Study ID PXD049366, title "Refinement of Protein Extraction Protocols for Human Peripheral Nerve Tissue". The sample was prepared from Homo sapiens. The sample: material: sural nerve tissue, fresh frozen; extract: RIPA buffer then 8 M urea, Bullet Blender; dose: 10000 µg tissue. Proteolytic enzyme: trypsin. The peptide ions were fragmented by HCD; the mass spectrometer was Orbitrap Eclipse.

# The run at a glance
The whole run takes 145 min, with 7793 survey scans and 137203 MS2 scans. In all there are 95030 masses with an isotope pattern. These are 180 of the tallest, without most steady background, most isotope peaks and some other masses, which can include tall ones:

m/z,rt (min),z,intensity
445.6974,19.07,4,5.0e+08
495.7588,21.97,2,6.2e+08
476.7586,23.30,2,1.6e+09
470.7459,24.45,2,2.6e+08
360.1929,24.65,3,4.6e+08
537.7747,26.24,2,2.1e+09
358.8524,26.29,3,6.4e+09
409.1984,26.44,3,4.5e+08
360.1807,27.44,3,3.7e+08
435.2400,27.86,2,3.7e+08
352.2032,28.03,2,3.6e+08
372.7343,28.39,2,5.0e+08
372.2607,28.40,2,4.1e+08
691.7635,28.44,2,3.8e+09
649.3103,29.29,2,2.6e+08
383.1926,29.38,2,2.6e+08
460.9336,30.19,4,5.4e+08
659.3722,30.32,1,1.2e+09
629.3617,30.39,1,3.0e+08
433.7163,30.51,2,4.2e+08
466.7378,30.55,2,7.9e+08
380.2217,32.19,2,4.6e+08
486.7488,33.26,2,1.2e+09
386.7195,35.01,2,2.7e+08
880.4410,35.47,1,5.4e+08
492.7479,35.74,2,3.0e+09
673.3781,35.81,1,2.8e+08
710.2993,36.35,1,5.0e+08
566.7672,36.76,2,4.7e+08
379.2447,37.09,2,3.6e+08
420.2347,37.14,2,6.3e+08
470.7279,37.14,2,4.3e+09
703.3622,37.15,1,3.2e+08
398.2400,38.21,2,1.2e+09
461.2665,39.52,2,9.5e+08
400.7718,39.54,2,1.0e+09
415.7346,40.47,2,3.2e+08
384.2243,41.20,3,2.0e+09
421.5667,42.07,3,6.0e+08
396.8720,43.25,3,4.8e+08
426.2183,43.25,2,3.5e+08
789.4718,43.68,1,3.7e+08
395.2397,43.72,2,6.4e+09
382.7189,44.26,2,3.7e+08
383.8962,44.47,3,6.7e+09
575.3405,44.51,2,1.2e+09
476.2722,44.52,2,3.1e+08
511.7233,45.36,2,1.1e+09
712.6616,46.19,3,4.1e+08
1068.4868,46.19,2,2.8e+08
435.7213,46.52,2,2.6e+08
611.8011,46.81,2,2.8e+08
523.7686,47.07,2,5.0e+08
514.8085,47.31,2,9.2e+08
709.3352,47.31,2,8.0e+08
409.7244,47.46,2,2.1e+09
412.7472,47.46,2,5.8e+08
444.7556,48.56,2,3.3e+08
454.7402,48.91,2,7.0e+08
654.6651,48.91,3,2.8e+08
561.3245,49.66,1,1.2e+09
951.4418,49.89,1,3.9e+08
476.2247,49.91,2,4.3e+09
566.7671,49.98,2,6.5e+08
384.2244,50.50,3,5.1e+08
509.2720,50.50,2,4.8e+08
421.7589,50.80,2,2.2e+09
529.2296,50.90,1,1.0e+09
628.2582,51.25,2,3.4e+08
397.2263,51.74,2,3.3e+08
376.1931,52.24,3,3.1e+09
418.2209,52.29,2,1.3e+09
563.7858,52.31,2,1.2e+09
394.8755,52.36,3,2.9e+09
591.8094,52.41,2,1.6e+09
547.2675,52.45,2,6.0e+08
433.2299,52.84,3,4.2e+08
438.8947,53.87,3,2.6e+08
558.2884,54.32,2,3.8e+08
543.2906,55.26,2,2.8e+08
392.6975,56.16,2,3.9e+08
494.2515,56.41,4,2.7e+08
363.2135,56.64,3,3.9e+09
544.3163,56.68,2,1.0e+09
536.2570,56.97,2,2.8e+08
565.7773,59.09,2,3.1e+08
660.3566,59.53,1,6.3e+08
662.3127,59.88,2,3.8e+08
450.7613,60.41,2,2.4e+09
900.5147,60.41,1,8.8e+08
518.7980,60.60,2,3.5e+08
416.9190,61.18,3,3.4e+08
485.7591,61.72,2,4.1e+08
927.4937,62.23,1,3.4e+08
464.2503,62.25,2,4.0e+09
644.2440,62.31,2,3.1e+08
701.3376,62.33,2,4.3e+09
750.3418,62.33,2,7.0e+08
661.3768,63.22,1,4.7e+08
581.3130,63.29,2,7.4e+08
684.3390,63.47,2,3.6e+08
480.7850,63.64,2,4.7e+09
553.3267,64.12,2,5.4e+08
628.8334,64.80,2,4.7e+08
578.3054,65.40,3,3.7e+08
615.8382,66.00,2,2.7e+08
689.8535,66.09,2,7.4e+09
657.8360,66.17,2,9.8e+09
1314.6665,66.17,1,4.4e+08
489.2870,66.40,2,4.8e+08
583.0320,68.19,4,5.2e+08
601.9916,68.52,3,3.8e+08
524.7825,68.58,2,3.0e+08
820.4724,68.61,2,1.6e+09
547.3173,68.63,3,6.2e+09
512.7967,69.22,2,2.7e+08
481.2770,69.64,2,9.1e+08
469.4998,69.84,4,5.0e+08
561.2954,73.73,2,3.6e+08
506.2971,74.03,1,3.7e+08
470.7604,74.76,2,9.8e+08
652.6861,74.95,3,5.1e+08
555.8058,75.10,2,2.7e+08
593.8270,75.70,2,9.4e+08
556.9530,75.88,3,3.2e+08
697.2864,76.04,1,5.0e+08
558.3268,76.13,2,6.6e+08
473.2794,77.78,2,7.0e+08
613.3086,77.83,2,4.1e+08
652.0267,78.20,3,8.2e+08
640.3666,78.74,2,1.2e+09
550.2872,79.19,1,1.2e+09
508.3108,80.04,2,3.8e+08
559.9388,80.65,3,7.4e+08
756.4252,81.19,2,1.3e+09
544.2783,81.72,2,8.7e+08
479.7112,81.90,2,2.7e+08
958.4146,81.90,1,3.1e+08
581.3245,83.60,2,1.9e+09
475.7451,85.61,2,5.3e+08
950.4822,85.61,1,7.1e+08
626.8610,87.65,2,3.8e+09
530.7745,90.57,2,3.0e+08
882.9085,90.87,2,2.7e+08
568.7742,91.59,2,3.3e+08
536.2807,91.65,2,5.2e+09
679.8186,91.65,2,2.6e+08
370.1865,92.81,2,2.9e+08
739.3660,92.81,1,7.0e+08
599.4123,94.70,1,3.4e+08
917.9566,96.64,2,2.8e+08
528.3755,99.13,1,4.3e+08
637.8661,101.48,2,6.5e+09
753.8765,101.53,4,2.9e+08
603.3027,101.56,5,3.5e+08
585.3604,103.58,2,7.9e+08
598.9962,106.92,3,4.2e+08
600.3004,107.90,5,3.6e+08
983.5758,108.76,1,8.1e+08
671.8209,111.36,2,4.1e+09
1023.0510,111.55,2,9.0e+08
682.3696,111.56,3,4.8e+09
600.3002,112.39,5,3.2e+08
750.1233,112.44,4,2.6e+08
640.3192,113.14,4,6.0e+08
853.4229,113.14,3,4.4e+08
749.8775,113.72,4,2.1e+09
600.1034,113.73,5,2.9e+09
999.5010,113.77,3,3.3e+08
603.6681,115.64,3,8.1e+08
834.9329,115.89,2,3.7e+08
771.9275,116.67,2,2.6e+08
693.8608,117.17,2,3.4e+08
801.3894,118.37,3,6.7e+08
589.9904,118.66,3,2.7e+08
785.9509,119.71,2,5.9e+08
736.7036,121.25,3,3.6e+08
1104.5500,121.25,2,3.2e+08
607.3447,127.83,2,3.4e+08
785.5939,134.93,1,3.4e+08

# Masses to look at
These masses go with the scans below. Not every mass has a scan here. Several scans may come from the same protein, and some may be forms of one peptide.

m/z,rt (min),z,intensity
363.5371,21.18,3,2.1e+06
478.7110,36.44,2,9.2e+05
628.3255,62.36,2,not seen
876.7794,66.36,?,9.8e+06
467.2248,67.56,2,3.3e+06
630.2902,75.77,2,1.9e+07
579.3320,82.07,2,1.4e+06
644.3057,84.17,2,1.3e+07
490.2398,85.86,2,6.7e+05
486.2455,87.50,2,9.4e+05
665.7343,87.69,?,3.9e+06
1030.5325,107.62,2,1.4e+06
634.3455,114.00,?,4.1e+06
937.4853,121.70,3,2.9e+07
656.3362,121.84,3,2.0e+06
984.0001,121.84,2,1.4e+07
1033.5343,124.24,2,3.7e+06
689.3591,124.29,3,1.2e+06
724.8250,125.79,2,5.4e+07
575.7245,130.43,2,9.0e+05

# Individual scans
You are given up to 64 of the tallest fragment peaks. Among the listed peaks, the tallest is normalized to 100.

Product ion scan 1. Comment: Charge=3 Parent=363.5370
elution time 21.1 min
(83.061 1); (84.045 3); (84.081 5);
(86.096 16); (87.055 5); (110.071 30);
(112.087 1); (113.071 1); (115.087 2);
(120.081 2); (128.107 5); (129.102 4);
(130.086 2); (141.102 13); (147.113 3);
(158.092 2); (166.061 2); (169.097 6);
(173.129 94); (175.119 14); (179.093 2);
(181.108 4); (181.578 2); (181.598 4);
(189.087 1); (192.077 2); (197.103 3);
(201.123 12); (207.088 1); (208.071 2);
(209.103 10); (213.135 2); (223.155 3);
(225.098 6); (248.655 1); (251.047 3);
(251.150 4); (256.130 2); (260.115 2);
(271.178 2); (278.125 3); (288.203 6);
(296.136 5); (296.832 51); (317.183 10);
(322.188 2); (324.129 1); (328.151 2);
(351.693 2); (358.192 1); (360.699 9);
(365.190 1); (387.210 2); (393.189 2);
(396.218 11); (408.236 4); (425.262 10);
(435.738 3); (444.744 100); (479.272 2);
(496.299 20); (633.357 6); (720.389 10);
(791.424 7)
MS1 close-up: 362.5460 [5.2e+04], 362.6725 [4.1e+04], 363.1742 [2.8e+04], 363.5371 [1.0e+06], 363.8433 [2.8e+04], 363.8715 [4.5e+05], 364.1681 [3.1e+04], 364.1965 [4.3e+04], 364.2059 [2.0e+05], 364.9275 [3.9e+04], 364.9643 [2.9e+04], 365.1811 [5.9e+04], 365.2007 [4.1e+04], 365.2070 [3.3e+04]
Putative peptide: SLPASHAHLR 0.99
Protein: Alpha-2-macroglobulin (A2M, P01023)
Peak annotations:
(83.061 1) (unknown); (84.045 3) (unknown); (84.081 5) (unknown);
(86.096 16) (immonium L/I); (87.055 5) (unknown); (110.071 30) (immonium H);
(112.087 1) (immonium R-NH3); (113.071 1) (unknown); (115.087 2) (unknown);
(120.081 2) (unknown); (128.107 5) (unknown); (129.102 4) (unknown);
(130.086 2) (unknown); (141.102 13) (PA-CO internal); (147.113 3) (unknown);
(158.092 2) (y1-NH3); (166.061 2) (unknown); (169.097 6) (PA internal);
(173.129 94) (a2); (175.119 14) (y1); (179.093 2) (unknown);
(181.108 4) (HA-CO internal); (181.578 2) (unknown); (181.598 4) (unknown);
(189.087 1) (unknown); (192.077 2) (unknown); (197.103 3) (SH-CO internal);
(201.123 12) (b2); (207.088 1) (SH-H2O internal); (208.071 2) (unknown);
(209.103 10) (HA internal); (213.135 2) (y3^2); (223.155 3) (HL-CO internal);
(225.098 6) (SH internal); (248.655 1) (y4^2); (251.047 3) (unknown);
(251.150 4) (HL internal); (256.130 2) (PAS internal); (260.115 2) (unknown);
(271.178 2) (y2-NH3); (278.125 3) (ASH-H2O internal); (288.203 6) (y2);
(296.136 5) (ASH internal); (296.832 51) (y8^3); (317.183 10) (y5^2);
(322.188 2) (AHL internal); (324.129 1) (unknown); (328.151 2) (unknown);
(351.693 2) (y6-H2O^2); (358.192 1) (unknown); (360.699 9) (y6^2);
(365.190 1) (unknown); (387.210 2) (y7-H2O^2); (393.189 2) (PASH internal);
(396.218 11) (y7^2); (408.236 4) (y3-NH3); (425.262 10) (y3);
(435.738 3) (y8-H2O^2); (444.744 100) (y8^2); (479.272 2) (y4-NH3);
(496.299 20) (y4); (633.357 6) (y5); (720.389 10) (y6);
(791.424 7) (y7)

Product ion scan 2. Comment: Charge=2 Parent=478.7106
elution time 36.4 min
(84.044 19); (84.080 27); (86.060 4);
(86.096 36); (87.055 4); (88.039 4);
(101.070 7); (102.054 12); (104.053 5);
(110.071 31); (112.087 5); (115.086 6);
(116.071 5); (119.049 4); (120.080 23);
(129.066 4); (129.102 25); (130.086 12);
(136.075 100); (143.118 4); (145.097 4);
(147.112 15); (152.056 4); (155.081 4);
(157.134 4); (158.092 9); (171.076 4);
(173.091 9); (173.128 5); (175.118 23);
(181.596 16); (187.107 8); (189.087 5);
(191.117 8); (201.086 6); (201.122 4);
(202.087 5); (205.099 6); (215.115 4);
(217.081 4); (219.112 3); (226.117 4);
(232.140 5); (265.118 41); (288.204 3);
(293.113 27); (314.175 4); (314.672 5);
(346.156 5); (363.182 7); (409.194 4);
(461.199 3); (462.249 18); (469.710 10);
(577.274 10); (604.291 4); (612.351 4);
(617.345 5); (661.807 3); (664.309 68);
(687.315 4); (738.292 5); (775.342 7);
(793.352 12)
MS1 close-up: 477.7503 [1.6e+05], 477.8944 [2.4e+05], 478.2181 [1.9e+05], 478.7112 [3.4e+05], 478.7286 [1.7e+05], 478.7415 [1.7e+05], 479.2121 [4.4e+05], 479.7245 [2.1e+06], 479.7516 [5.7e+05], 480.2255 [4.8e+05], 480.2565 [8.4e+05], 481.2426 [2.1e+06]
Putative peptide: YESDVMGR 0.99
Protein: Alpha-2-macroglobulin (A2M, P01023)
Peak annotations:
(84.044 19) (immonium E-H2O); (84.080 27) (unknown); (86.060 4) (unknown);
(86.096 36) (unknown); (87.055 4) (unknown); (88.039 4) (immonium D);
(101.070 7) (unknown); (102.054 12) (immonium E); (104.053 5) (immonium M);
(110.071 31) (unknown); (112.087 5) (immonium R-NH3); (115.086 6) (unknown);
(116.071 5) (unknown); (119.049 4) (unknown); (120.080 23) (unknown);
(129.066 4) (unknown); (129.102 25) (unknown); (130.086 12) (unknown);
(136.075 100) (immonium Y); (143.118 4) (unknown); (145.097 4) (unknown);
(147.112 15) (unknown); (152.056 4) (unknown); (155.081 4) (unknown);
(157.134 4) (unknown); (158.092 9) (y1-NH3); (171.076 4) (unknown);
(173.091 9) (unknown); (173.128 5) (unknown); (175.118 23) (y1);
(181.596 16) (unknown); (187.107 8) (unknown); (189.087 5) (ES-CO internal);
(191.117 8) (unknown); (201.086 6) (unknown); (201.122 4) (unknown);
(202.087 5) (unknown); (205.099 6) (unknown); (215.115 4) (y2-NH3);
(217.081 4) (ES internal); (219.112 3) (unknown); (226.117 4) (unknown);
(232.140 5) (y2); (265.118 41) (a2); (288.204 3) (unknown);
(293.113 27) (b2); (314.175 4) (unknown); (314.672 5) (unknown);
(346.156 5) (y3-NH3); (363.182 7) (y3); (409.194 4) (unknown);
(461.199 3) (unknown); (462.249 18) (y4); (469.710 10) (p-H2O^2);
(577.274 10) (y5); (604.291 4) (unknown); (612.351 4) (unknown);
(617.345 5) (unknown); (661.807 3) (unknown); (664.309 68) (y6);
(687.315 4) (unknown); (738.292 5) (unknown); (775.342 7) (y7-H2O);
(793.352 12) (y7)

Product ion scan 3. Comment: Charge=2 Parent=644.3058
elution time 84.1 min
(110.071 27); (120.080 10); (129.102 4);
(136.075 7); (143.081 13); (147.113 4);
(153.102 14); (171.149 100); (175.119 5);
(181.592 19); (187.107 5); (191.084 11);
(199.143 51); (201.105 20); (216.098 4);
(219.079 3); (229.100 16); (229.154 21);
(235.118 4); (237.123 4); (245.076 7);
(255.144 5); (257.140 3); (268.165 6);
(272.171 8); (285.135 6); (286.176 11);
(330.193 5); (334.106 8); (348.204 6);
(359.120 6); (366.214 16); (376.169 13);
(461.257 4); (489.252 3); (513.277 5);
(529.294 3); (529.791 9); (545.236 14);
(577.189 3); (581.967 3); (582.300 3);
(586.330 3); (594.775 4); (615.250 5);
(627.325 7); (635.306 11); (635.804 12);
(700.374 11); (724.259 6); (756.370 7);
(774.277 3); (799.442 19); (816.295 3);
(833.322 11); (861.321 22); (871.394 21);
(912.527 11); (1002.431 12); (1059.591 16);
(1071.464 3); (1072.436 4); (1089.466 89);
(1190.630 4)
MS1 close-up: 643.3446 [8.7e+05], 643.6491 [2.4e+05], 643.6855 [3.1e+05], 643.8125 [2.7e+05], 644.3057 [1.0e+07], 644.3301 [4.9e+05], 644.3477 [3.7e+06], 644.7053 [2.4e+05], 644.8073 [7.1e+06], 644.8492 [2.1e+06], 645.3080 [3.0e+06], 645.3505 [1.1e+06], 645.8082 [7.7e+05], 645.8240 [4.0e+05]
Putative peptide: VVSMDENFHPL 0.99
Protein: Alpha-2-macroglobulin (A2M, P01023)
Peak annotations:
(110.071 27) (immonium H); (120.080 10) (immonium F); (129.102 4) (unknown);
(136.075 7) (unknown); (143.081 13) (unknown); (147.113 4) (unknown);
(153.102 14) (unknown); (171.149 100) (a2); (175.119 5) (unknown);
(181.592 19) (unknown); (187.107 5) (VS internal); (191.084 11) (SM-CO internal);
(199.143 51) (b2); (201.105 20) (unknown); (216.098 4) (unknown);
(219.079 3) (SM internal); (229.100 16) (unknown); (229.154 21) (y2);
(235.118 4) (HP internal); (237.123 4) (unknown); (245.076 7) (DE internal);
(255.144 5) (unknown); (257.140 3) (FH-CO internal); (268.165 6) (b3-H2O);
(272.171 8) (unknown); (285.135 6) (FH internal); (286.176 11) (b3);
(330.193 5) (unknown); (334.106 8) (SMD internal); (348.204 6) (y3-H2O);
(359.120 6) (DEN internal); (366.214 16) (y3); (376.169 13) (unknown);
(461.257 4) (unknown); (489.252 3) (unknown); (513.277 5) (y4);
(529.294 3) (unknown); (529.791 9) (unknown); (545.236 14) (y9^2);
(577.189 3) (unknown); (581.967 3) (unknown); (582.300 3) (unknown);
(586.330 3) (unknown); (594.775 4) (y10^2); (615.250 5) (unknown);
(627.325 7) (y5); (635.306 11) (p-H2O^2); (635.804 12) (p-H2O^2+i);
(700.374 11) (unknown); (724.259 6) (unknown); (756.370 7) (y6);
(774.277 3) (unknown); (799.442 19) (unknown); (816.295 3) (unknown);
(833.322 11) (unknown); (861.321 22) (unknown); (871.394 21) (y7);
(912.527 11) (unknown); (1002.431 12) (y8); (1059.591 16) (unknown);
(1071.464 3) (y9-H2O); (1072.436 4) (y9-NH3); (1089.466 89) (y9);
(1190.630 4) (unknown)

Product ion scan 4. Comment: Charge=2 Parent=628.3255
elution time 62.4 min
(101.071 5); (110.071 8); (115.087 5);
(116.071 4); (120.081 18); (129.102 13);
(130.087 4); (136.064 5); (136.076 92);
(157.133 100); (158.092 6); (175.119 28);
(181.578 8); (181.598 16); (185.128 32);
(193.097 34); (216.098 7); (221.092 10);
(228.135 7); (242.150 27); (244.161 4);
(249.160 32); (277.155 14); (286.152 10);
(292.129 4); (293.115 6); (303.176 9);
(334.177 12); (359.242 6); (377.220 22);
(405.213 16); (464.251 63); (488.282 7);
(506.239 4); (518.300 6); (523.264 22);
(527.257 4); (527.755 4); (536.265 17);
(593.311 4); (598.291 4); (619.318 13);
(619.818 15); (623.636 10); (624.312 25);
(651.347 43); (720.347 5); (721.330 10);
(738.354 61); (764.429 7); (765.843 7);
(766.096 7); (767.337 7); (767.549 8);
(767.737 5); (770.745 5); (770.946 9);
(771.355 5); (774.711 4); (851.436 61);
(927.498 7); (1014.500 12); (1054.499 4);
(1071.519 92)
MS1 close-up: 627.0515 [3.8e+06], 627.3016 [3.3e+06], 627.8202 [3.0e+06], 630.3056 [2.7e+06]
Putative peptide: AIGYLNTGYQR 0.99
Protein: Alpha-2-macroglobulin (A2M, P01023)
Peak annotations:
(101.071 5) (immonium Q); (110.071 8) (unknown); (115.087 5) (unknown);
(116.071 4) (unknown); (120.081 18) (unknown); (129.102 13) (unknown);
(130.087 4) (unknown); (136.064 5) (unknown); (136.076 92) (immonium Y);
(157.133 100) (a2); (158.092 6) (y1-NH3); (175.119 28) (y1);
(181.578 8) (unknown); (181.598 16) (unknown); (185.128 32) (b2);
(193.097 34) (GY-CO internal); (216.098 7) (NT internal); (221.092 10) (GY internal);
(228.135 7) (LN internal); (242.150 27) (b3); (244.161 4) (unknown);
(249.160 32) (YL-CO internal); (277.155 14) (YL internal); (286.152 10) (y2-NH3);
(292.129 4) (YQ internal); (293.115 6) (unknown); (303.176 9) (y2);
(334.177 12) (IGY internal); (359.242 6) (unknown); (377.220 22) (a4);
(405.213 16) (b4); (464.251 63) (unknown); (488.282 7) (unknown);
(506.239 4) (y4-NH3); (518.300 6) (b5); (523.264 22) (y4);
(527.257 4) (y9-H2O^2); (527.755 4) (y9-NH3^2); (536.265 17) (y9^2);
(593.311 4) (unknown); (598.291 4) (unknown); (619.318 13) (p-H2O^2);
(619.818 15) (p-H2O^2+i); (623.636 10) (unknown); (624.312 25) (y5);
(651.347 43) (unknown); (720.347 5) (y6-H2O); (721.330 10) (y6-NH3);
(738.354 61) (y6); (764.429 7) (unknown); (765.843 7) (unknown);
(766.096 7) (unknown); (767.337 7) (unknown); (767.549 8) (unknown);
(767.737 5) (unknown); (770.745 5) (unknown); (770.946 9) (unknown);
(771.355 5) (unknown); (774.711 4) (unknown); (851.436 61) (y7);
(927.498 7) (unknown); (1014.500 12) (y8); (1054.499 4) (y9-NH3);
(1071.519 92) (y9)

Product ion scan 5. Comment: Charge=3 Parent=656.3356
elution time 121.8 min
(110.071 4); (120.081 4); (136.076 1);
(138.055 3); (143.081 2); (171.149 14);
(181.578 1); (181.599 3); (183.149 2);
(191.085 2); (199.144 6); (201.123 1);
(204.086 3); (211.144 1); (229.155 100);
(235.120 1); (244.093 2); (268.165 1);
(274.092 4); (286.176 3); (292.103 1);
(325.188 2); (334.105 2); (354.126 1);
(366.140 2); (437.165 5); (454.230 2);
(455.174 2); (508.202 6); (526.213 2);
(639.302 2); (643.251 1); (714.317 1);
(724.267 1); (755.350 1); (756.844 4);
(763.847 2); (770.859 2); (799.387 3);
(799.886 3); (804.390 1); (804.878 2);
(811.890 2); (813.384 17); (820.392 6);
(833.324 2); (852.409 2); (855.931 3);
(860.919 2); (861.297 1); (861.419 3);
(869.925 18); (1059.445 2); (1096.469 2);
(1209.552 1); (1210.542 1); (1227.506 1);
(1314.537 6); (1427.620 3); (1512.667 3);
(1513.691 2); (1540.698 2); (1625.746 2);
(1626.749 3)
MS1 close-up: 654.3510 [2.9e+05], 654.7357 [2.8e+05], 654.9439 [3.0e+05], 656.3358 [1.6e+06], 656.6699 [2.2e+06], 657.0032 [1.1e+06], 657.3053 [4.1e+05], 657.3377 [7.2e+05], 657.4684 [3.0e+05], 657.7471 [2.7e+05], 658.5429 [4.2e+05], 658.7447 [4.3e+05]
Against scan 3, this peptide measures about 679.39 Da heavier. The peaks in common include that scan's b2, b3 and y2.
Putative peptide: VVSMDENFHPLNELIPL 0.85
Protein: Alpha-2-macroglobulin (A2M, P01023)
Peak annotations:
(110.071 4) (immonium H); (120.081 4) (immonium F); (136.076 1) (unknown);
(138.055 3) (unknown); (143.081 2) (unknown); (171.149 14) (a2);
(181.578 1) (unknown); (181.599 3) (unknown); (183.149 2) (unknown);
(191.085 2) (unknown); (199.144 6) (b2); (201.123 1) (unknown);
(204.086 3) (unknown); (211.144 1) (y2-H2O); (229.155 100) (y2);
(235.120 1) (HP internal); (244.093 2) (EN internal); (268.165 1) (b3-H2O);
(274.092 4) (unknown); (286.176 3) (b3); (292.103 1) (unknown);
(325.188 2) (PLN internal); (334.105 2) (SMD internal); (354.126 1) (unknown);
(366.140 2) (unknown); (437.165 5) (unknown); (454.230 2) (PLNE internal);
(455.174 2) (unknown); (508.202 6) (unknown); (526.213 2) (unknown);
(639.302 2) (unknown); (643.251 1) (unknown); (714.317 1) (unknown);
(724.267 1) (unknown); (755.350 1) (unknown); (756.844 4) (b13^2);
(763.847 2) (unknown); (770.859 2) (unknown); (799.387 3) (unknown);
(799.886 3) (unknown); (804.390 1) (unknown); (804.878 2) (b14-NH3^2);
(811.890 2) (unknown); (813.384 17) (b14^2); (820.392 6) (unknown);
(833.324 2) (unknown); (852.409 2) (unknown); (855.931 3) (unknown);
(860.919 2) (b15-H2O^2); (861.297 1) (unknown); (861.419 3) (b15-NH3^2);
(869.925 18) (b15^2); (1059.445 2) (b9); (1096.469 2) (unknown);
(1209.552 1) (unknown); (1210.542 1) (unknown); (1227.506 1) (unknown);
(1314.537 6) (unknown); (1427.620 3) (unknown); (1512.667 3) (b13);
(1513.691 2) (unknown); (1540.698 2) (unknown); (1625.746 2) (unknown);
(1626.749 3) (unknown)

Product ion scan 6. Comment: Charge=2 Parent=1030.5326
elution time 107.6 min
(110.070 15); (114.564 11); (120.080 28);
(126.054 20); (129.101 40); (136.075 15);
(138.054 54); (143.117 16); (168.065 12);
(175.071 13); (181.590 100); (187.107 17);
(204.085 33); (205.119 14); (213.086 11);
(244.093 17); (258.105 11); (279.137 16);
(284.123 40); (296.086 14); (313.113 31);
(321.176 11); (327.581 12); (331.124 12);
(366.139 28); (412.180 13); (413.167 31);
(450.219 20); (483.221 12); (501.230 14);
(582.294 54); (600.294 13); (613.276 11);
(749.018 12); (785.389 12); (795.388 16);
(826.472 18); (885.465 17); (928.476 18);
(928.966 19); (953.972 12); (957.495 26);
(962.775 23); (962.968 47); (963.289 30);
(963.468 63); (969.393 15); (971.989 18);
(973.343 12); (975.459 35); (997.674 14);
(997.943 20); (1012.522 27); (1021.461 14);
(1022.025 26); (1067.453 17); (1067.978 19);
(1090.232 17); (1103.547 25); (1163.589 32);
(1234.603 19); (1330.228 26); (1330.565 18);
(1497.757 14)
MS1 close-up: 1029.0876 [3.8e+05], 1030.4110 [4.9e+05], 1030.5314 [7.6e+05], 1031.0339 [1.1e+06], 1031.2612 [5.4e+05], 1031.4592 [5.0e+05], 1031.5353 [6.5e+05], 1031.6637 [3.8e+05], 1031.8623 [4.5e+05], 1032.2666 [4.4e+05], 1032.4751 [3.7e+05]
Putative peptide: AVDQSVLLMKPDAELSASSV 0.90
Protein: Alpha-2-macroglobulin (A2M, P01023)
Peak annotations:
(110.070 15) (unknown); (114.564 11) (unknown); (120.080 28) (unknown);
(126.054 20) (unknown); (129.101 40) (unknown); (136.075 15) (unknown);
(138.054 54) (unknown); (143.117 16) (a2); (168.065 12) (unknown);
(175.071 13) (unknown); (181.590 100) (unknown); (187.107 17) (y2-H2O);
(204.085 33) (unknown); (205.119 14) (y2); (213.086 11) (unknown);
(244.093 17) (unknown); (258.105 11) (unknown); (279.137 16) (unknown);
(284.123 40) (PDA internal); (296.086 14) (unknown); (313.113 31) (DQS-H2O internal);
(321.176 11) (unknown); (327.581 12) (unknown); (331.124 12) (DQS internal);
(366.139 28) (unknown); (412.180 13) (unknown); (413.167 31) (PDAE internal);
(450.219 20) (y5); (483.221 12) (b5-H2O); (501.230 14) (b5);
(582.294 54) (b6-H2O); (600.294 13) (b6); (613.276 11) (unknown);
(749.018 12) (unknown); (785.389 12) (unknown); (795.388 16) (unknown);
(826.472 18) (b8); (885.465 17) (unknown); (928.476 18) (b18^2);
(928.966 19) (unknown); (953.972 12) (unknown); (957.495 26) (b9);
(962.775 23) (unknown); (962.968 47) (unknown); (963.289 30) (unknown);
(963.468 63) (b19-NH3^2); (969.393 15) (unknown); (971.989 18) (b19^2);
(973.343 12) (unknown); (975.459 35) (y10); (997.674 14) (unknown);
(997.943 20) (unknown); (1012.522 27) (unknown); (1021.461 14) (unknown);
(1022.025 26) (p-NH3^2); (1067.453 17) (unknown); (1067.978 19) (unknown);
(1090.232 17) (unknown); (1103.547 25) (y11); (1163.589 32) (unknown);
(1234.603 19) (y12); (1330.228 26) (unknown); (1330.565 18) (unknown);
(1497.757 14) (b14)

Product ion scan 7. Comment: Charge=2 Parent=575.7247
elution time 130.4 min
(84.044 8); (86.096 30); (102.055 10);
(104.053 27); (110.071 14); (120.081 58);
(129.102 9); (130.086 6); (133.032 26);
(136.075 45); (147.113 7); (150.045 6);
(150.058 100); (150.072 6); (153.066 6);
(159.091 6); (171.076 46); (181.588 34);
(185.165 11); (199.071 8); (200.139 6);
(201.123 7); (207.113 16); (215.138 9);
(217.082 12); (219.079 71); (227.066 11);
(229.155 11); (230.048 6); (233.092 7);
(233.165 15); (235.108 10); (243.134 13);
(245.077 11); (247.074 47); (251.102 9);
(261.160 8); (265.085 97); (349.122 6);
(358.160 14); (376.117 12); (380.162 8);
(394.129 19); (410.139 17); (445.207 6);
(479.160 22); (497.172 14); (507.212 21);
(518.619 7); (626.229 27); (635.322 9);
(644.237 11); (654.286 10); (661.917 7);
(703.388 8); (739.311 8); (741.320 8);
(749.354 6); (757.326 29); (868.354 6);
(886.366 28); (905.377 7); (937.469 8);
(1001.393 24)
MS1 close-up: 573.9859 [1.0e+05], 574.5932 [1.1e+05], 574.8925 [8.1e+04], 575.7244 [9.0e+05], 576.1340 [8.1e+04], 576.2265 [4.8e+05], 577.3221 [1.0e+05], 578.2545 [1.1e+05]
Putative peptide: DMYSFLEDM 0.99
Protein: Alpha-2-macroglobulin (A2M, P01023)
Peak annotations:
(84.044 8) (immonium E-H2O); (86.096 30) (immonium L/I); (102.055 10) (immonium E);
(104.053 27) (immonium M); (110.071 14) (unknown); (120.081 58) (immonium F);
(129.102 9) (unknown); (130.086 6) (unknown); (133.032 26) (unknown);
(136.075 45) (immonium Y); (147.113 7) (unknown); (150.045 6) (unknown);
(150.058 100) (y1); (150.072 6) (unknown); (153.066 6) (unknown);
(159.091 6) (unknown); (171.076 46) (unknown); (181.588 34) (unknown);
(185.165 11) (unknown); (199.071 8) (unknown); (200.139 6) (unknown);
(201.123 7) (unknown); (207.113 16) (SF-CO internal); (215.138 9) (LE-CO internal);
(217.082 12) (ED-CO internal); (219.079 71) (a2); (227.066 11) (ED-H2O internal);
(229.155 11) (unknown); (230.048 6) (unknown); (233.092 7) (YS-H2O internal);
(233.165 15) (FL-CO internal); (235.108 10) (SF internal); (243.134 13) (LE internal);
(245.077 11) (ED internal); (247.074 47) (b2); (251.102 9) (YS internal);
(261.160 8) (FL internal); (265.085 97) (y2); (349.122 6) (unknown);
(358.160 14) (LED internal); (376.117 12) (y3-H2O); (380.162 8) (unknown);
(394.129 19) (y3); (410.139 17) (b3); (445.207 6) (unknown);
(479.160 22) (b4-H2O); (497.172 14) (b4); (507.212 21) (y4);
(518.619 7) (unknown); (626.229 27) (b5-H2O); (635.322 9) (unknown);
(644.237 11) (b5); (654.286 10) (y5); (661.917 7) (unknown);
(703.388 8) (unknown); (739.311 8) (b6-H2O); (741.320 8) (y6);
(749.354 6) (unknown); (757.326 29) (b6); (868.354 6) (b7-H2O);
(886.366 28) (b7); (905.377 7) (unknown); (937.469 8) (unknown);
(1001.393 24) (b8)

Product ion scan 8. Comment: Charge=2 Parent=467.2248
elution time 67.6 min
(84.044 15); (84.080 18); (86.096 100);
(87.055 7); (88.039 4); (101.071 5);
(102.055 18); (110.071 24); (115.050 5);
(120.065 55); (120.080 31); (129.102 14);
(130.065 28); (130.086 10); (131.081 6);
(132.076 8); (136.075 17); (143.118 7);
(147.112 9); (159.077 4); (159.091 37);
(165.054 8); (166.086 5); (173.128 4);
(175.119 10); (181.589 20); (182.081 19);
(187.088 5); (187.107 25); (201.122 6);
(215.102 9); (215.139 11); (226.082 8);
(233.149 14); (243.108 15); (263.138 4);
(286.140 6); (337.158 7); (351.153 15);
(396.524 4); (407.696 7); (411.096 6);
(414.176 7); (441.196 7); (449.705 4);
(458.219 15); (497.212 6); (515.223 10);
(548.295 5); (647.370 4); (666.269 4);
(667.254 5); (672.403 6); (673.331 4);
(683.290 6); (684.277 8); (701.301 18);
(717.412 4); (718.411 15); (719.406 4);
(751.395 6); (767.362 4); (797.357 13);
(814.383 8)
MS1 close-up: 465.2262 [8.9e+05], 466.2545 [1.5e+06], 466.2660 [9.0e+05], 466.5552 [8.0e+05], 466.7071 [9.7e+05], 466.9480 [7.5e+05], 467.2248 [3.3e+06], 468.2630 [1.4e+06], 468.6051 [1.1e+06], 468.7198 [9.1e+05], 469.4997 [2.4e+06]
Putative peptide: NQGNTWLT 0.98
Protein: Alpha-2-macroglobulin (A2M, P01023) (or a close relative)
Peak annotations:
(84.044 15) (immonium Q-NH3); (84.080 18) (unknown); (86.096 100) (immonium L/I);
(87.055 7) (a1); (88.039 4) (unknown); (101.071 5) (immonium Q);
(102.055 18) (y1-H2O); (110.071 24) (unknown); (115.050 5) (unknown);
(120.065 55) (y1); (120.080 31) (unknown); (129.102 14) (unknown);
(130.065 28) (unknown); (130.086 10) (unknown); (131.081 6) (unknown);
(132.076 8) (unknown); (136.075 17) (unknown); (143.118 7) (unknown);
(147.112 9) (unknown); (159.077 4) (unknown); (159.091 37) (immonium W);
(165.054 8) (unknown); (166.086 5) (unknown); (173.128 4) (unknown);
(175.119 10) (unknown); (181.589 20) (unknown); (182.081 19) (unknown);
(187.088 5) (unknown); (187.107 25) (unknown); (201.122 6) (unknown);
(215.102 9) (unknown); (215.139 11) (y2-H2O); (226.082 8) (b2-NH3);
(233.149 14) (y2); (243.108 15) (b2); (263.138 4) (unknown);
(286.140 6) (unknown); (337.158 7) (unknown); (351.153 15) (unknown);
(396.524 4) (unknown); (407.696 7) (unknown); (411.096 6) (unknown);
(414.176 7) (b4); (441.196 7) (unknown); (449.705 4) (unknown);
(458.219 15) (p-H2O^2); (497.212 6) (b5-H2O); (515.223 10) (b5);
(548.295 5) (unknown); (647.370 4) (unknown); (666.269 4) (unknown);
(667.254 5) (unknown); (672.403 6) (unknown); (673.331 4) (y6-H2O);
(683.290 6) (b6-H2O); (684.277 8) (b6-NH3); (701.301 18) (b6);
(717.412 4) (unknown); (718.411 15) (unknown); (719.406 4) (unknown);
(751.395 6) (unknown); (767.362 4) (unknown); (797.357 13) (b7-NH3);
(814.383 8) (b7)

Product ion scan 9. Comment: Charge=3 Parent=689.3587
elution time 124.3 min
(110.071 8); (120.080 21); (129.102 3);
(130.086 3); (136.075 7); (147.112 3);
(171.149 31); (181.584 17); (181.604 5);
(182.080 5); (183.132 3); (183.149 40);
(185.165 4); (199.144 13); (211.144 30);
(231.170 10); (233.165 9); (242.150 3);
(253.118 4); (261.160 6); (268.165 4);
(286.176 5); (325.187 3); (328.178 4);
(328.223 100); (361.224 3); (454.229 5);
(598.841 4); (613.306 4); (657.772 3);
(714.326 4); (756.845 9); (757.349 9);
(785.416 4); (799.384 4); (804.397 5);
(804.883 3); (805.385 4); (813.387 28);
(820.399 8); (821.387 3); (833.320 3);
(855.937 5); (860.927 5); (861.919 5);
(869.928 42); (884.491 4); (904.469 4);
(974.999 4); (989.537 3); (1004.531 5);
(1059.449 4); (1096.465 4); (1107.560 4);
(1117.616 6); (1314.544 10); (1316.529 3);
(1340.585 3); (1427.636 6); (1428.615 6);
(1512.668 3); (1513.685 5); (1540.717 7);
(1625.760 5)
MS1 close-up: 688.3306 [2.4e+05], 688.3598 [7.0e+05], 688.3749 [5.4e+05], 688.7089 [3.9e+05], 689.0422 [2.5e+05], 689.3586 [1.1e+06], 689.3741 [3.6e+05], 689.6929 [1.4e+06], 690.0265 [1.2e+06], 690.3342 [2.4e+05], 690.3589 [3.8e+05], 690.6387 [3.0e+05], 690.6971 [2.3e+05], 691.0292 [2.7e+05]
Relative to scan 5, this peptide measures about 99.07 Da heavier. Recurring here: that scan's b2, b3, b9, b13, b13^2, b14^2 and b15^2. Shifted by that mass: that scan's y2 to 328.223 (y3 here).
Putative peptide: VVSMDENFHPLNELIPLV 0.90
Protein: Alpha-2-macroglobulin (A2M, P01023)
Peak annotations:
(110.071 8) (immonium H); (120.080 21) (immonium F); (129.102 3) (unknown);
(130.086 3) (unknown); (136.075 7) (unknown); (147.112 3) (unknown);
(171.149 31) (a2); (181.584 17) (unknown); (181.604 5) (unknown);
(182.080 5) (unknown); (183.132 3) (unknown); (183.149 40) (PL-CO internal);
(185.165 4) (unknown); (199.144 13) (b2); (211.144 30) (PL internal);
(231.170 10) (y2); (233.165 9) (unknown); (242.150 3) (unknown);
(253.118 4) (unknown); (261.160 6) (unknown); (268.165 4) (b3-H2O);
(286.176 5) (b3); (325.187 3) (PLN internal); (328.178 4) (unknown);
(328.223 100) (y3); (361.224 3) (unknown); (454.229 5) (PLNE internal);
(598.841 4) (unknown); (613.306 4) (unknown); (657.772 3) (unknown);
(714.326 4) (unknown); (756.845 9) (b13^2); (757.349 9) (b13^2+i);
(785.416 4) (unknown); (799.384 4) (unknown); (804.397 5) (unknown);
(804.883 3) (b14-NH3^2); (805.385 4) (b14-NH3^2+i); (813.387 28) (b14^2);
(820.399 8) (unknown); (821.387 3) (unknown); (833.320 3) (unknown);
(855.937 5) (unknown); (860.927 5) (b15-H2O^2); (861.919 5) (unknown);
(869.928 42) (b15^2); (884.491 4) (unknown); (904.469 4) (unknown);
(974.999 4) (b17^2); (989.537 3) (unknown); (1004.531 5) (unknown);
(1059.449 4) (b9); (1096.465 4) (unknown); (1107.560 4) (unknown);
(1117.616 6) (unknown); (1314.544 10) (unknown); (1316.529 3) (unknown);
(1340.585 3) (unknown); (1427.636 6) (unknown); (1428.615 6) (unknown);
(1512.668 3) (b13); (1513.685 5) (b13+i); (1540.717 7) (unknown);
(1625.760 5) (b14)

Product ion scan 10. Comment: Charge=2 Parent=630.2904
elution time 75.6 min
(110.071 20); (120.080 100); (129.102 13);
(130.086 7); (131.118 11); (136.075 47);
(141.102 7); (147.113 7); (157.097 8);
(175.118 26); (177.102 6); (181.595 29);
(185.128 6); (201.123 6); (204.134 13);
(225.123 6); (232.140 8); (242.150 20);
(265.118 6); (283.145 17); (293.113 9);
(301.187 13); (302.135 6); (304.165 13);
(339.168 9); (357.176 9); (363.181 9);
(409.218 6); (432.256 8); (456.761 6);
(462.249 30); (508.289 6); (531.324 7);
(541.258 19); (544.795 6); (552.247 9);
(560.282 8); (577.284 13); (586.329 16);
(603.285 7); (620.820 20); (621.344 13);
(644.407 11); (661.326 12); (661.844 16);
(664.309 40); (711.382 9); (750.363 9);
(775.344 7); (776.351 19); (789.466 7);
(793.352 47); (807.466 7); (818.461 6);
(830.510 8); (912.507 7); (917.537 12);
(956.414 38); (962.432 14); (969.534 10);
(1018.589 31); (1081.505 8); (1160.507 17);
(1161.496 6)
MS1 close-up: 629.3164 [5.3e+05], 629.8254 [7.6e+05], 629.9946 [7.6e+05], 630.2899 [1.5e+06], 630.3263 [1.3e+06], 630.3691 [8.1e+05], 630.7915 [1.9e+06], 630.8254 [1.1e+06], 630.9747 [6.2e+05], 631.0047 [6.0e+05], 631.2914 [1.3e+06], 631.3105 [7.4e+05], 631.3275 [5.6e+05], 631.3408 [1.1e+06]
Relative to scan 2, this peptide measures about 303.16 Da heavier. Shared peaks include scan 2's y1, y2, y3, y4, y6 and y7.
Putative peptide: VGFYESDVMGR 0.99
Protein: Alpha-2-macroglobulin (A2M, P01023)
Peak annotations:
(110.071 20) (unknown); (120.080 100) (immonium F); (129.102 13) (a2);
(130.086 7) (unknown); (131.118 11) (unknown); (136.075 47) (immonium Y);
(141.102 7) (unknown); (147.113 7) (unknown); (157.097 8) (b2);
(175.118 26) (y1); (177.102 6) (unknown); (181.595 29) (unknown);
(185.128 6) (unknown); (201.123 6) (unknown); (204.134 13) (unknown);
(225.123 6) (unknown); (232.140 8) (y2); (242.150 20) (unknown);
(265.118 6) (YE-CO internal); (283.145 17) (unknown); (293.113 9) (YE internal);
(301.187 13) (unknown); (302.135 6) (SDV internal); (304.165 13) (b3);
(339.168 9) (unknown); (357.176 9) (unknown); (363.181 9) (y3);
(409.218 6) (unknown); (432.256 8) (unknown); (456.761 6) (unknown);
(462.249 30) (y4); (508.289 6) (unknown); (531.324 7) (unknown);
(541.258 19) (unknown); (544.795 6) (unknown); (552.247 9) (y9^2);
(560.282 8) (unknown); (577.284 13) (unknown); (586.329 16) (unknown);
(603.285 7) (unknown); (620.820 20) (unknown); (621.344 13) (unknown);
(644.407 11) (unknown); (661.326 12) (unknown); (661.844 16) (unknown);
(664.309 40) (y6); (711.382 9) (unknown); (750.363 9) (unknown);
(775.344 7) (y7-H2O); (776.351 19) (unknown); (789.466 7) (unknown);
(793.352 47) (y7); (807.466 7) (unknown); (818.461 6) (unknown);
(830.510 8) (unknown); (912.507 7) (unknown); (917.537 12) (unknown);
(956.414 38) (y8); (962.432 14) (unknown); (969.534 10) (unknown);
(1018.589 31) (unknown); (1081.505 8) (unknown); (1160.507 17) (y10);
(1161.496 6) (unknown)

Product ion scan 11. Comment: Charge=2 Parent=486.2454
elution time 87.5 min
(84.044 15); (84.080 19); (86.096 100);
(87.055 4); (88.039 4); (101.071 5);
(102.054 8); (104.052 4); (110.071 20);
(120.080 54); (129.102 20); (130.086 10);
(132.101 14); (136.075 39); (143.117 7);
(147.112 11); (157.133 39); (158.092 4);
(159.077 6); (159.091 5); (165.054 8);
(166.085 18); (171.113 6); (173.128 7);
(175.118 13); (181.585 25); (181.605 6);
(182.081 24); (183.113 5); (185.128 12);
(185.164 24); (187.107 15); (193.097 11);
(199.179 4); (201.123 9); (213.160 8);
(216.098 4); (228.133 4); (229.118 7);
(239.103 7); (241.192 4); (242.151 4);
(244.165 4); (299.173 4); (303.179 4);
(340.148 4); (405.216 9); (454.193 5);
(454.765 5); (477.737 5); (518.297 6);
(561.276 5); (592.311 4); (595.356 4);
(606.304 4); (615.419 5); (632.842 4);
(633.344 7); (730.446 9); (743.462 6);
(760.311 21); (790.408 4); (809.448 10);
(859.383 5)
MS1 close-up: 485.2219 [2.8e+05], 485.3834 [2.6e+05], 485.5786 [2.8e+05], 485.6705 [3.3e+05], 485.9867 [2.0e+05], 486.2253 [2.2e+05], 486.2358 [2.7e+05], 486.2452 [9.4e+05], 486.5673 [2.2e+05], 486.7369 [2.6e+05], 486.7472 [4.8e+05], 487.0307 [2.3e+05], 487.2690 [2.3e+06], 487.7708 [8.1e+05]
Compared with scan 4, the neutral mass is about 284.16 Da lighter. The peaks in common include that scan's b2, b3, b4 and b5. Moved by the same mass: that scan's y4 to 239.103 (y2 here), y5 to 340.148 (y3 here), y6 to 454.193 (y4 here).
Putative peptide: AIGYLNTGY 0.90
Protein: Alpha-2-macroglobulin (A2M, P01023)
Peak annotations:
(84.044 15) (unknown); (84.080 19) (unknown); (86.096 100) (immonium L/I);
(87.055 4) (immonium N); (88.039 4) (unknown); (101.071 5) (unknown);
(102.054 8) (unknown); (104.052 4) (unknown); (110.071 20) (unknown);
(120.080 54) (unknown); (129.102 20) (unknown); (130.086 10) (unknown);
(132.101 14) (unknown); (136.075 39) (immonium Y); (143.117 7) (unknown);
(147.112 11) (unknown); (157.133 39) (a2); (158.092 4) (unknown);
(159.077 6) (unknown); (159.091 5) (unknown); (165.054 8) (unknown);
(166.085 18) (unknown); (171.113 6) (unknown); (173.128 7) (unknown);
(175.118 13) (unknown); (181.585 25) (unknown); (181.605 6) (unknown);
(182.081 24) (y1); (183.113 5) (unknown); (185.128 12) (b2);
(185.164 24) (unknown); (187.107 15) (unknown); (193.097 11) (unknown);
(199.179 4) (unknown); (201.123 9) (unknown); (213.160 8) (unknown);
(216.098 4) (unknown); (228.133 4) (unknown); (229.118 7) (unknown);
(239.103 7) (y2); (241.192 4) (unknown); (242.151 4) (b3);
(244.165 4) (unknown); (299.173 4) (unknown); (303.179 4) (unknown);
(340.148 4) (y3); (405.216 9) (b4); (454.193 5) (y4);
(454.765 5) (unknown); (477.737 5) (p-NH3^2); (518.297 6) (b5);
(561.276 5) (unknown); (592.311 4) (unknown); (595.356 4) (unknown);
(606.304 4) (unknown); (615.419 5) (unknown); (632.842 4) (unknown);
(633.344 7) (unknown); (730.446 9) (unknown); (743.462 6) (unknown);
(760.311 21) (unknown); (790.408 4) (b8); (809.448 10) (unknown);
(859.383 5) (unknown)

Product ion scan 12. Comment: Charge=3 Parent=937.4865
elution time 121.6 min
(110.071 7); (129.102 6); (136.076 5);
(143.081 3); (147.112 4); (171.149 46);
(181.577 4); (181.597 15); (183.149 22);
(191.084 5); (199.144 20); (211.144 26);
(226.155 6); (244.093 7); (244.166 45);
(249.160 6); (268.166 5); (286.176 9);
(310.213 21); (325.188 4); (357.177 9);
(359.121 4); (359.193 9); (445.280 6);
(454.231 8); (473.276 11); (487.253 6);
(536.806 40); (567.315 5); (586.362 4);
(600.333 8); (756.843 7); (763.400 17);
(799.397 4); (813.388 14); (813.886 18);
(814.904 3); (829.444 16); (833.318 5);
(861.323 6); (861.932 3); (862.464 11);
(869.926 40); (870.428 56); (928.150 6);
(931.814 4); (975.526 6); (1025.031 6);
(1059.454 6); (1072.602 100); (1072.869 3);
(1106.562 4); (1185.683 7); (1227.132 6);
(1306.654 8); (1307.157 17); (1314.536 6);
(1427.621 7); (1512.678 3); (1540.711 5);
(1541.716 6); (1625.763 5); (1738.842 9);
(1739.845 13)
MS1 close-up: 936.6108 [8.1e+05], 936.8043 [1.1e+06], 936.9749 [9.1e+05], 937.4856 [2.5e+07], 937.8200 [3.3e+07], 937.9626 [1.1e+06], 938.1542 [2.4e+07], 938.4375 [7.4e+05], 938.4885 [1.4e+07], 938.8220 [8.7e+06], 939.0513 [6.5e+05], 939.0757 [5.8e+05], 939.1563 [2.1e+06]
Against scan 9, this peptide measures about 744.38 Da heavier. Recurring here: that scan's b2, b3, b9, b13, b13^2, b14, b14^2 and b15^2. Shifted by that mass: scan 9's y3 to 1072.602 (y9 here).
Putative peptide: VVSMDENFHPLNELIPLVYIQDPK 0.99
Protein: Alpha-2-macroglobulin (A2M, P01023)
Peak annotations:
(110.071 7) (immonium H); (129.102 6) (y1-H2O); (136.076 5) (immonium Y);
(143.081 3) (unknown); (147.112 4) (y1); (171.149 46) (a2);
(181.577 4) (unknown); (181.597 15) (unknown); (183.149 22) (PL-CO internal);
(191.084 5) (unknown); (199.144 20) (b2); (211.144 26) (PL internal);
(226.155 6) (y2-H2O); (244.093 7) (EN internal); (244.166 45) (y2);
(249.160 6) (unknown); (268.166 5) (b3-H2O); (286.176 9) (b3);
(310.213 21) (PLV internal); (325.188 4) (PLN internal); (357.177 9) (LNE internal);
(359.121 4) (DEN internal); (359.193 9) (y3); (445.280 6) (unknown);
(454.231 8) (PLNE internal); (473.276 11) (PLVY internal); (487.253 6) (y4);
(536.806 40) (y9^2); (567.315 5) (PLNEL internal); (586.362 4) (PLVYI internal);
(600.333 8) (y5); (756.843 7) (b13^2); (763.400 17) (y6);
(799.397 4) (unknown); (813.388 14) (b14^2); (813.886 18) (b14^2+i);
(814.904 3) (unknown); (829.444 16) (unknown); (833.318 5) (unknown);
(861.323 6) (unknown); (861.932 3) (unknown); (862.464 11) (y7);
(869.926 40) (b15^2); (870.428 56) (b15^2+i); (928.150 6) (unknown);
(931.814 4) (p-NH3^3); (975.526 6) (unknown); (1025.031 6) (unknown);
(1059.454 6) (b9); (1072.602 100) (y9); (1072.869 3) (unknown);
(1106.562 4) (unknown); (1185.683 7) (y10); (1227.132 6) (unknown);
(1306.654 8) (y22^2); (1307.157 17) (y22^2+i); (1314.536 6) (unknown);
(1427.621 7) (unknown); (1512.678 3) (b13); (1540.711 5) (unknown);
(1541.716 6) (unknown); (1625.763 5) (b14); (1738.842 9) (b15);
(1739.845 13) (b15+i)

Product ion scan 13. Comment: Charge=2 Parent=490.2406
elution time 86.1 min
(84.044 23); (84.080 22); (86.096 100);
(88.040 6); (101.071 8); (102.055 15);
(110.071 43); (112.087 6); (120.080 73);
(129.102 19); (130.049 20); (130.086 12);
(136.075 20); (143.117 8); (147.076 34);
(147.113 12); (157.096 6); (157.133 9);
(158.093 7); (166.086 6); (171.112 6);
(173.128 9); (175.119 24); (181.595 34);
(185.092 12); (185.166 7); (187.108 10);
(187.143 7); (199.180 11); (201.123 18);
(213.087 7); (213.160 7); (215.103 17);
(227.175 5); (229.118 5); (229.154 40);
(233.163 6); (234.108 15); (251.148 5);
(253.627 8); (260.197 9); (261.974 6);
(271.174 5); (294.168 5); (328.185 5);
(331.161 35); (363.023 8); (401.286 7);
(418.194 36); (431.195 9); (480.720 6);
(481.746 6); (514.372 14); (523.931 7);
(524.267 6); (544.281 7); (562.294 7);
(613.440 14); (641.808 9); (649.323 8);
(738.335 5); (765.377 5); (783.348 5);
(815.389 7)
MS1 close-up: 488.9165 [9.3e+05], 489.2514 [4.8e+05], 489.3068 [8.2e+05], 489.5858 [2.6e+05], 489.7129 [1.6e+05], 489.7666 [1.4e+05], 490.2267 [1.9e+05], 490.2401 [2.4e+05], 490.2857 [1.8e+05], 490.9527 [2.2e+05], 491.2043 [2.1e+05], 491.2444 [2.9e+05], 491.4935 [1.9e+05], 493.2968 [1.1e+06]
Putative peptide: VDLSFSPSQ 0.99
Protein: Alpha-2-macroglobulin (A2M, P01023)
Peak annotations:
(84.044 23) (immonium Q-NH3); (84.080 22) (unknown); (86.096 100) (immonium L/I);
(88.040 6) (immonium D); (101.071 8) (immonium Q); (102.055 15) (unknown);
(110.071 43) (unknown); (112.087 6) (unknown); (120.080 73) (immonium F);
(129.102 19) (unknown); (130.049 20) (y1-NH3); (130.086 12) (unknown);
(136.075 20) (unknown); (143.117 8) (unknown); (147.076 34) (y1);
(147.113 12) (unknown); (157.096 6) (SP-CO internal); (157.133 9) (unknown);
(158.093 7) (unknown); (166.086 6) (unknown); (171.112 6) (unknown);
(173.128 9) (LS-CO internal); (175.119 24) (unknown); (181.595 34) (unknown);
(185.092 12) (SP internal); (185.166 7) (unknown); (187.108 10) (a2);
(187.143 7) (unknown); (199.180 11) (unknown); (201.123 18) (LS internal);
(213.087 7) (unknown); (213.160 7) (unknown); (215.103 17) (b2);
(227.175 5) (unknown); (229.118 5) (DL internal); (229.154 40) (unknown);
(233.163 6) (unknown); (234.108 15) (y2); (251.148 5) (unknown);
(253.627 8) (unknown); (260.197 9) (unknown); (261.974 6) (unknown);
(271.174 5) (unknown); (294.168 5) (unknown); (328.185 5) (b3);
(331.161 35) (y3); (363.023 8) (unknown); (401.286 7) (unknown);
(418.194 36) (y4); (431.195 9) (unknown); (480.720 6) (unknown);
(481.746 6) (unknown); (514.372 14) (unknown); (523.931 7) (unknown);
(524.267 6) (unknown); (544.281 7) (b5-H2O); (562.294 7) (b5);
(613.440 14) (unknown); (641.808 9) (unknown); (649.323 8) (b6);
(738.335 5) (unknown); (765.377 5) (y7); (783.348 5) (unknown);
(815.389 7) (b8-H2O)

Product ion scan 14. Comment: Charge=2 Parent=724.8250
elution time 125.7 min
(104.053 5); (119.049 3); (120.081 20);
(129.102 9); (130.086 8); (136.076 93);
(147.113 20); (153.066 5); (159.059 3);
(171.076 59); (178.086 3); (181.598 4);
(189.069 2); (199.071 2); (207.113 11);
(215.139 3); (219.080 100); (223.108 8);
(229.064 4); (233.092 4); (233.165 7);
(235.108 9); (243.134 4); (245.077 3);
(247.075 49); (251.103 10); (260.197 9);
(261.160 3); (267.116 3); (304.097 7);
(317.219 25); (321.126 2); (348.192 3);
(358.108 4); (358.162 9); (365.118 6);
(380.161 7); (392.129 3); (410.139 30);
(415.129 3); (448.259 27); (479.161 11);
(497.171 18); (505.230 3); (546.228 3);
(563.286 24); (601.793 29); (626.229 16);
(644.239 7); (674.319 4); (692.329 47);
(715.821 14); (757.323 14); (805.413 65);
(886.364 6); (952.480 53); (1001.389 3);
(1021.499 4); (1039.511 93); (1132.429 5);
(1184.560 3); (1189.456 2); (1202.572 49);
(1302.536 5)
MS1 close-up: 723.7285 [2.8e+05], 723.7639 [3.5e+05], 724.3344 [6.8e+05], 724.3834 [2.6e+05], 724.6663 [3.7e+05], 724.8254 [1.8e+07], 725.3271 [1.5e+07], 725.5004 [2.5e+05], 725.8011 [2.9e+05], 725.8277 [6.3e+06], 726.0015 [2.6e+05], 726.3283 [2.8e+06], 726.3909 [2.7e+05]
Compared with scan 7, the neutral mass is about 298.20 Da heavier. Recurring here: scan 7's b2, b3, b4, b5, b6, b7 and b8. Shifted by that mass: scan 7's y1 to 448.259 (y4 here), y2 to 563.286 (y5 here), y3 to 692.329 (y6 here), y4 to 805.413 (y7 here), y5 to 952.480 (y8 here).
Putative peptide: DMYSFLEDMGLK 0.99
Protein: Alpha-2-macroglobulin (A2M, P01023)
Peak annotations:
(104.053 5) (immonium M); (119.049 3) (unknown); (120.081 20) (immonium F);
(129.102 9) (y1-H2O); (130.086 8) (y1-NH3); (136.076 93) (immonium Y);
(147.113 20) (y1); (153.066 5) (unknown); (159.059 3) (unknown);
(171.076 59) (unknown); (178.086 3) (unknown); (181.598 4) (unknown);
(189.069 2) (MG internal); (199.071 2) (unknown); (207.113 11) (SF-CO internal);
(215.139 3) (LE-CO internal); (219.080 100) (a2); (223.108 8) (YS-CO internal);
(229.064 4) (b2-H2O); (233.092 4) (YS-H2O internal); (233.165 7) (FL-CO internal);
(235.108 9) (SF internal); (243.134 4) (LE internal); (245.077 3) (ED internal);
(247.075 49) (b2); (251.103 10) (YS internal); (260.197 9) (y2);
(261.160 3) (FL internal); (267.116 3) (unknown); (304.097 7) (DMG internal);
(317.219 25) (y3); (321.126 2) (unknown); (348.192 3) (SFL internal);
(358.108 4) (unknown); (358.162 9) (LED internal); (365.118 6) (unknown);
(380.161 7) (unknown); (392.129 3) (b3-H2O); (410.139 30) (b3);
(415.129 3) (unknown); (448.259 27) (y4); (479.161 11) (b4-H2O);
(497.171 18) (b4); (505.230 3) (FLED internal); (546.228 3) (unknown);
(563.286 24) (y5); (601.793 29) (y10^2); (626.229 16) (b5-H2O);
(644.239 7) (b5); (674.319 4) (y6-H2O); (692.329 47) (y6);
(715.821 14) (p-H2O^2); (757.323 14) (b6); (805.413 65) (y7);
(886.364 6) (b7); (952.480 53) (y8); (1001.389 3) (b8);
(1021.499 4) (y9-H2O); (1039.511 93) (y9); (1132.429 5) (b9);
(1184.560 3) (y10-H2O); (1189.456 2) (b10); (1202.572 49) (y10);
(1302.536 5) (b11)

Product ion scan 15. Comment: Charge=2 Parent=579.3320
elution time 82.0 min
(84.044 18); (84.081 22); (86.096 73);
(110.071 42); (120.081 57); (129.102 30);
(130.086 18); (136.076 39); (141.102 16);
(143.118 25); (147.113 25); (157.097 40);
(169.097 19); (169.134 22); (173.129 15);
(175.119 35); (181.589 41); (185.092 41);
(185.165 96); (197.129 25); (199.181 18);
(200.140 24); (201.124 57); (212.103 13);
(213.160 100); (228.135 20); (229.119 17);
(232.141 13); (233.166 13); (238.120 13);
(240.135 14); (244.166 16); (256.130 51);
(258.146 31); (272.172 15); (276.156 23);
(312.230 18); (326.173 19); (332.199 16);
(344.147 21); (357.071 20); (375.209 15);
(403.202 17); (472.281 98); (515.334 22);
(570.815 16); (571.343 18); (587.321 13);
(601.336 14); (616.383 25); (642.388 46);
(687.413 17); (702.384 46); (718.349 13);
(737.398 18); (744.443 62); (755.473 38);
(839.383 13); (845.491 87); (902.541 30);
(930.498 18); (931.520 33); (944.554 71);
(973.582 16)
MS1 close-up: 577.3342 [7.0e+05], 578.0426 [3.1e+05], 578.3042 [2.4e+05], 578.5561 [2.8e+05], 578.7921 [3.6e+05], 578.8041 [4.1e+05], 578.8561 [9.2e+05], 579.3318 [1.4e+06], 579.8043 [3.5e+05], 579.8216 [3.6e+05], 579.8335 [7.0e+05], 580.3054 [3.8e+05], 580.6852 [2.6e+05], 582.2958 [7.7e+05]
Putative peptide: SPAFLAVPVEK 0.99
Protein: Alpha-2-macroglobulin (A2M, P01023)
Peak annotations:
(84.044 18) (immonium E-H2O); (84.081 22) (immonium K-NH3); (86.096 73) (immonium L/I);
(110.071 42) (unknown); (120.081 57) (immonium F); (129.102 30) (y1-H2O);
(130.086 18) (y1-NH3); (136.076 39) (unknown); (141.102 16) (unknown);
(143.118 25) (unknown); (147.113 25) (y1); (157.097 40) (a2);
(169.097 19) (unknown); (169.134 22) (unknown); (173.129 15) (unknown);
(175.119 35) (unknown); (181.589 41) (unknown); (185.092 41) (b2);
(185.165 96) (unknown); (197.129 25) (unknown); (199.181 18) (unknown);
(200.140 24) (unknown); (201.124 57) (unknown); (212.103 13) (unknown);
(213.160 100) (unknown); (228.135 20) (a3); (229.119 17) (unknown);
(232.141 13) (unknown); (233.166 13) (unknown); (238.120 13) (b3-H2O);
(240.135 14) (unknown); (244.166 16) (unknown); (256.130 51) (b3);
(258.146 31) (y2-H2O); (272.172 15) (unknown); (276.156 23) (y2);
(312.230 18) (unknown); (326.173 19) (PVE internal); (332.199 16) (AFL internal);
(344.147 21) (unknown); (357.071 20) (unknown); (375.209 15) (unknown);
(403.202 17) (b4); (472.281 98) (y4); (515.334 22) (unknown);
(570.815 16) (p-NH3^2); (571.343 18) (y5); (587.321 13) (b6);
(601.336 14) (unknown); (616.383 25) (unknown); (642.388 46) (y6);
(687.413 17) (unknown); (702.384 46) (unknown); (718.349 13) (unknown);
(737.398 18) (unknown); (744.443 62) (unknown); (755.473 38) (y7);
(839.383 13) (unknown); (845.491 87) (unknown); (902.541 30) (y8);
(930.498 18) (unknown); (931.520 33) (unknown); (944.554 71) (unknown);
(973.582 16) (y9)

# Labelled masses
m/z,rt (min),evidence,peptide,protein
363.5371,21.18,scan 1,SLPASHAHLR,A2M
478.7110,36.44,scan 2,YESDVMGR,A2M
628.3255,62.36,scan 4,AIGYLNTGYQR,A2M
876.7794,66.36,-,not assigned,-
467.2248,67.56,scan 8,NQGNTWLT,A2M (or a close relative)
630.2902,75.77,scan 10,VGFYESDVMGR,A2M
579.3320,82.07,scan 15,SPAFLAVPVEK,A2M
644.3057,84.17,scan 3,VVSMDENFHPL,A2M
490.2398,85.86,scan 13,VDLSFSPSQ,A2M
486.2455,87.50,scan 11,AIGYLNTGY,A2M
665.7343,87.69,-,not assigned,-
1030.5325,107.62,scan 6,AVDQSVLLMKPDAELSASSV,A2M
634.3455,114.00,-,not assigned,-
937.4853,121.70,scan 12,VVSMDENFHPLNELIPLVYIQDPK,A2M
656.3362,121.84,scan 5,VVSMDENFHPLNELIPL,A2M
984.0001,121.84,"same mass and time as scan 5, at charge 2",VVSMDENFHPLNELIPL,A2M
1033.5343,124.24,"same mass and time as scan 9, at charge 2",VVSMDENFHPLNELIPLV,A2M
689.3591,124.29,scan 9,VVSMDENFHPLNELIPLV,A2M
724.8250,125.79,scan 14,DMYSFLEDMGLK,A2M
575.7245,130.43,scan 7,DMYSFLEDM,A2M

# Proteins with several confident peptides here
- Scans 1, 2, 3, 4, 5, 6, 7, 8, 9, 10, 11, 12, 13, 14 and 15: 15 peptides of Alpha-2-macroglobulin (A2M, P01023). These scans cover residues 148-171, 568-586, 599-618, 665-676, 705-715, 831-841, 1004-1014 and 1035-1042 of its 1474 residues. 1 of the peptides could also come from a close relative.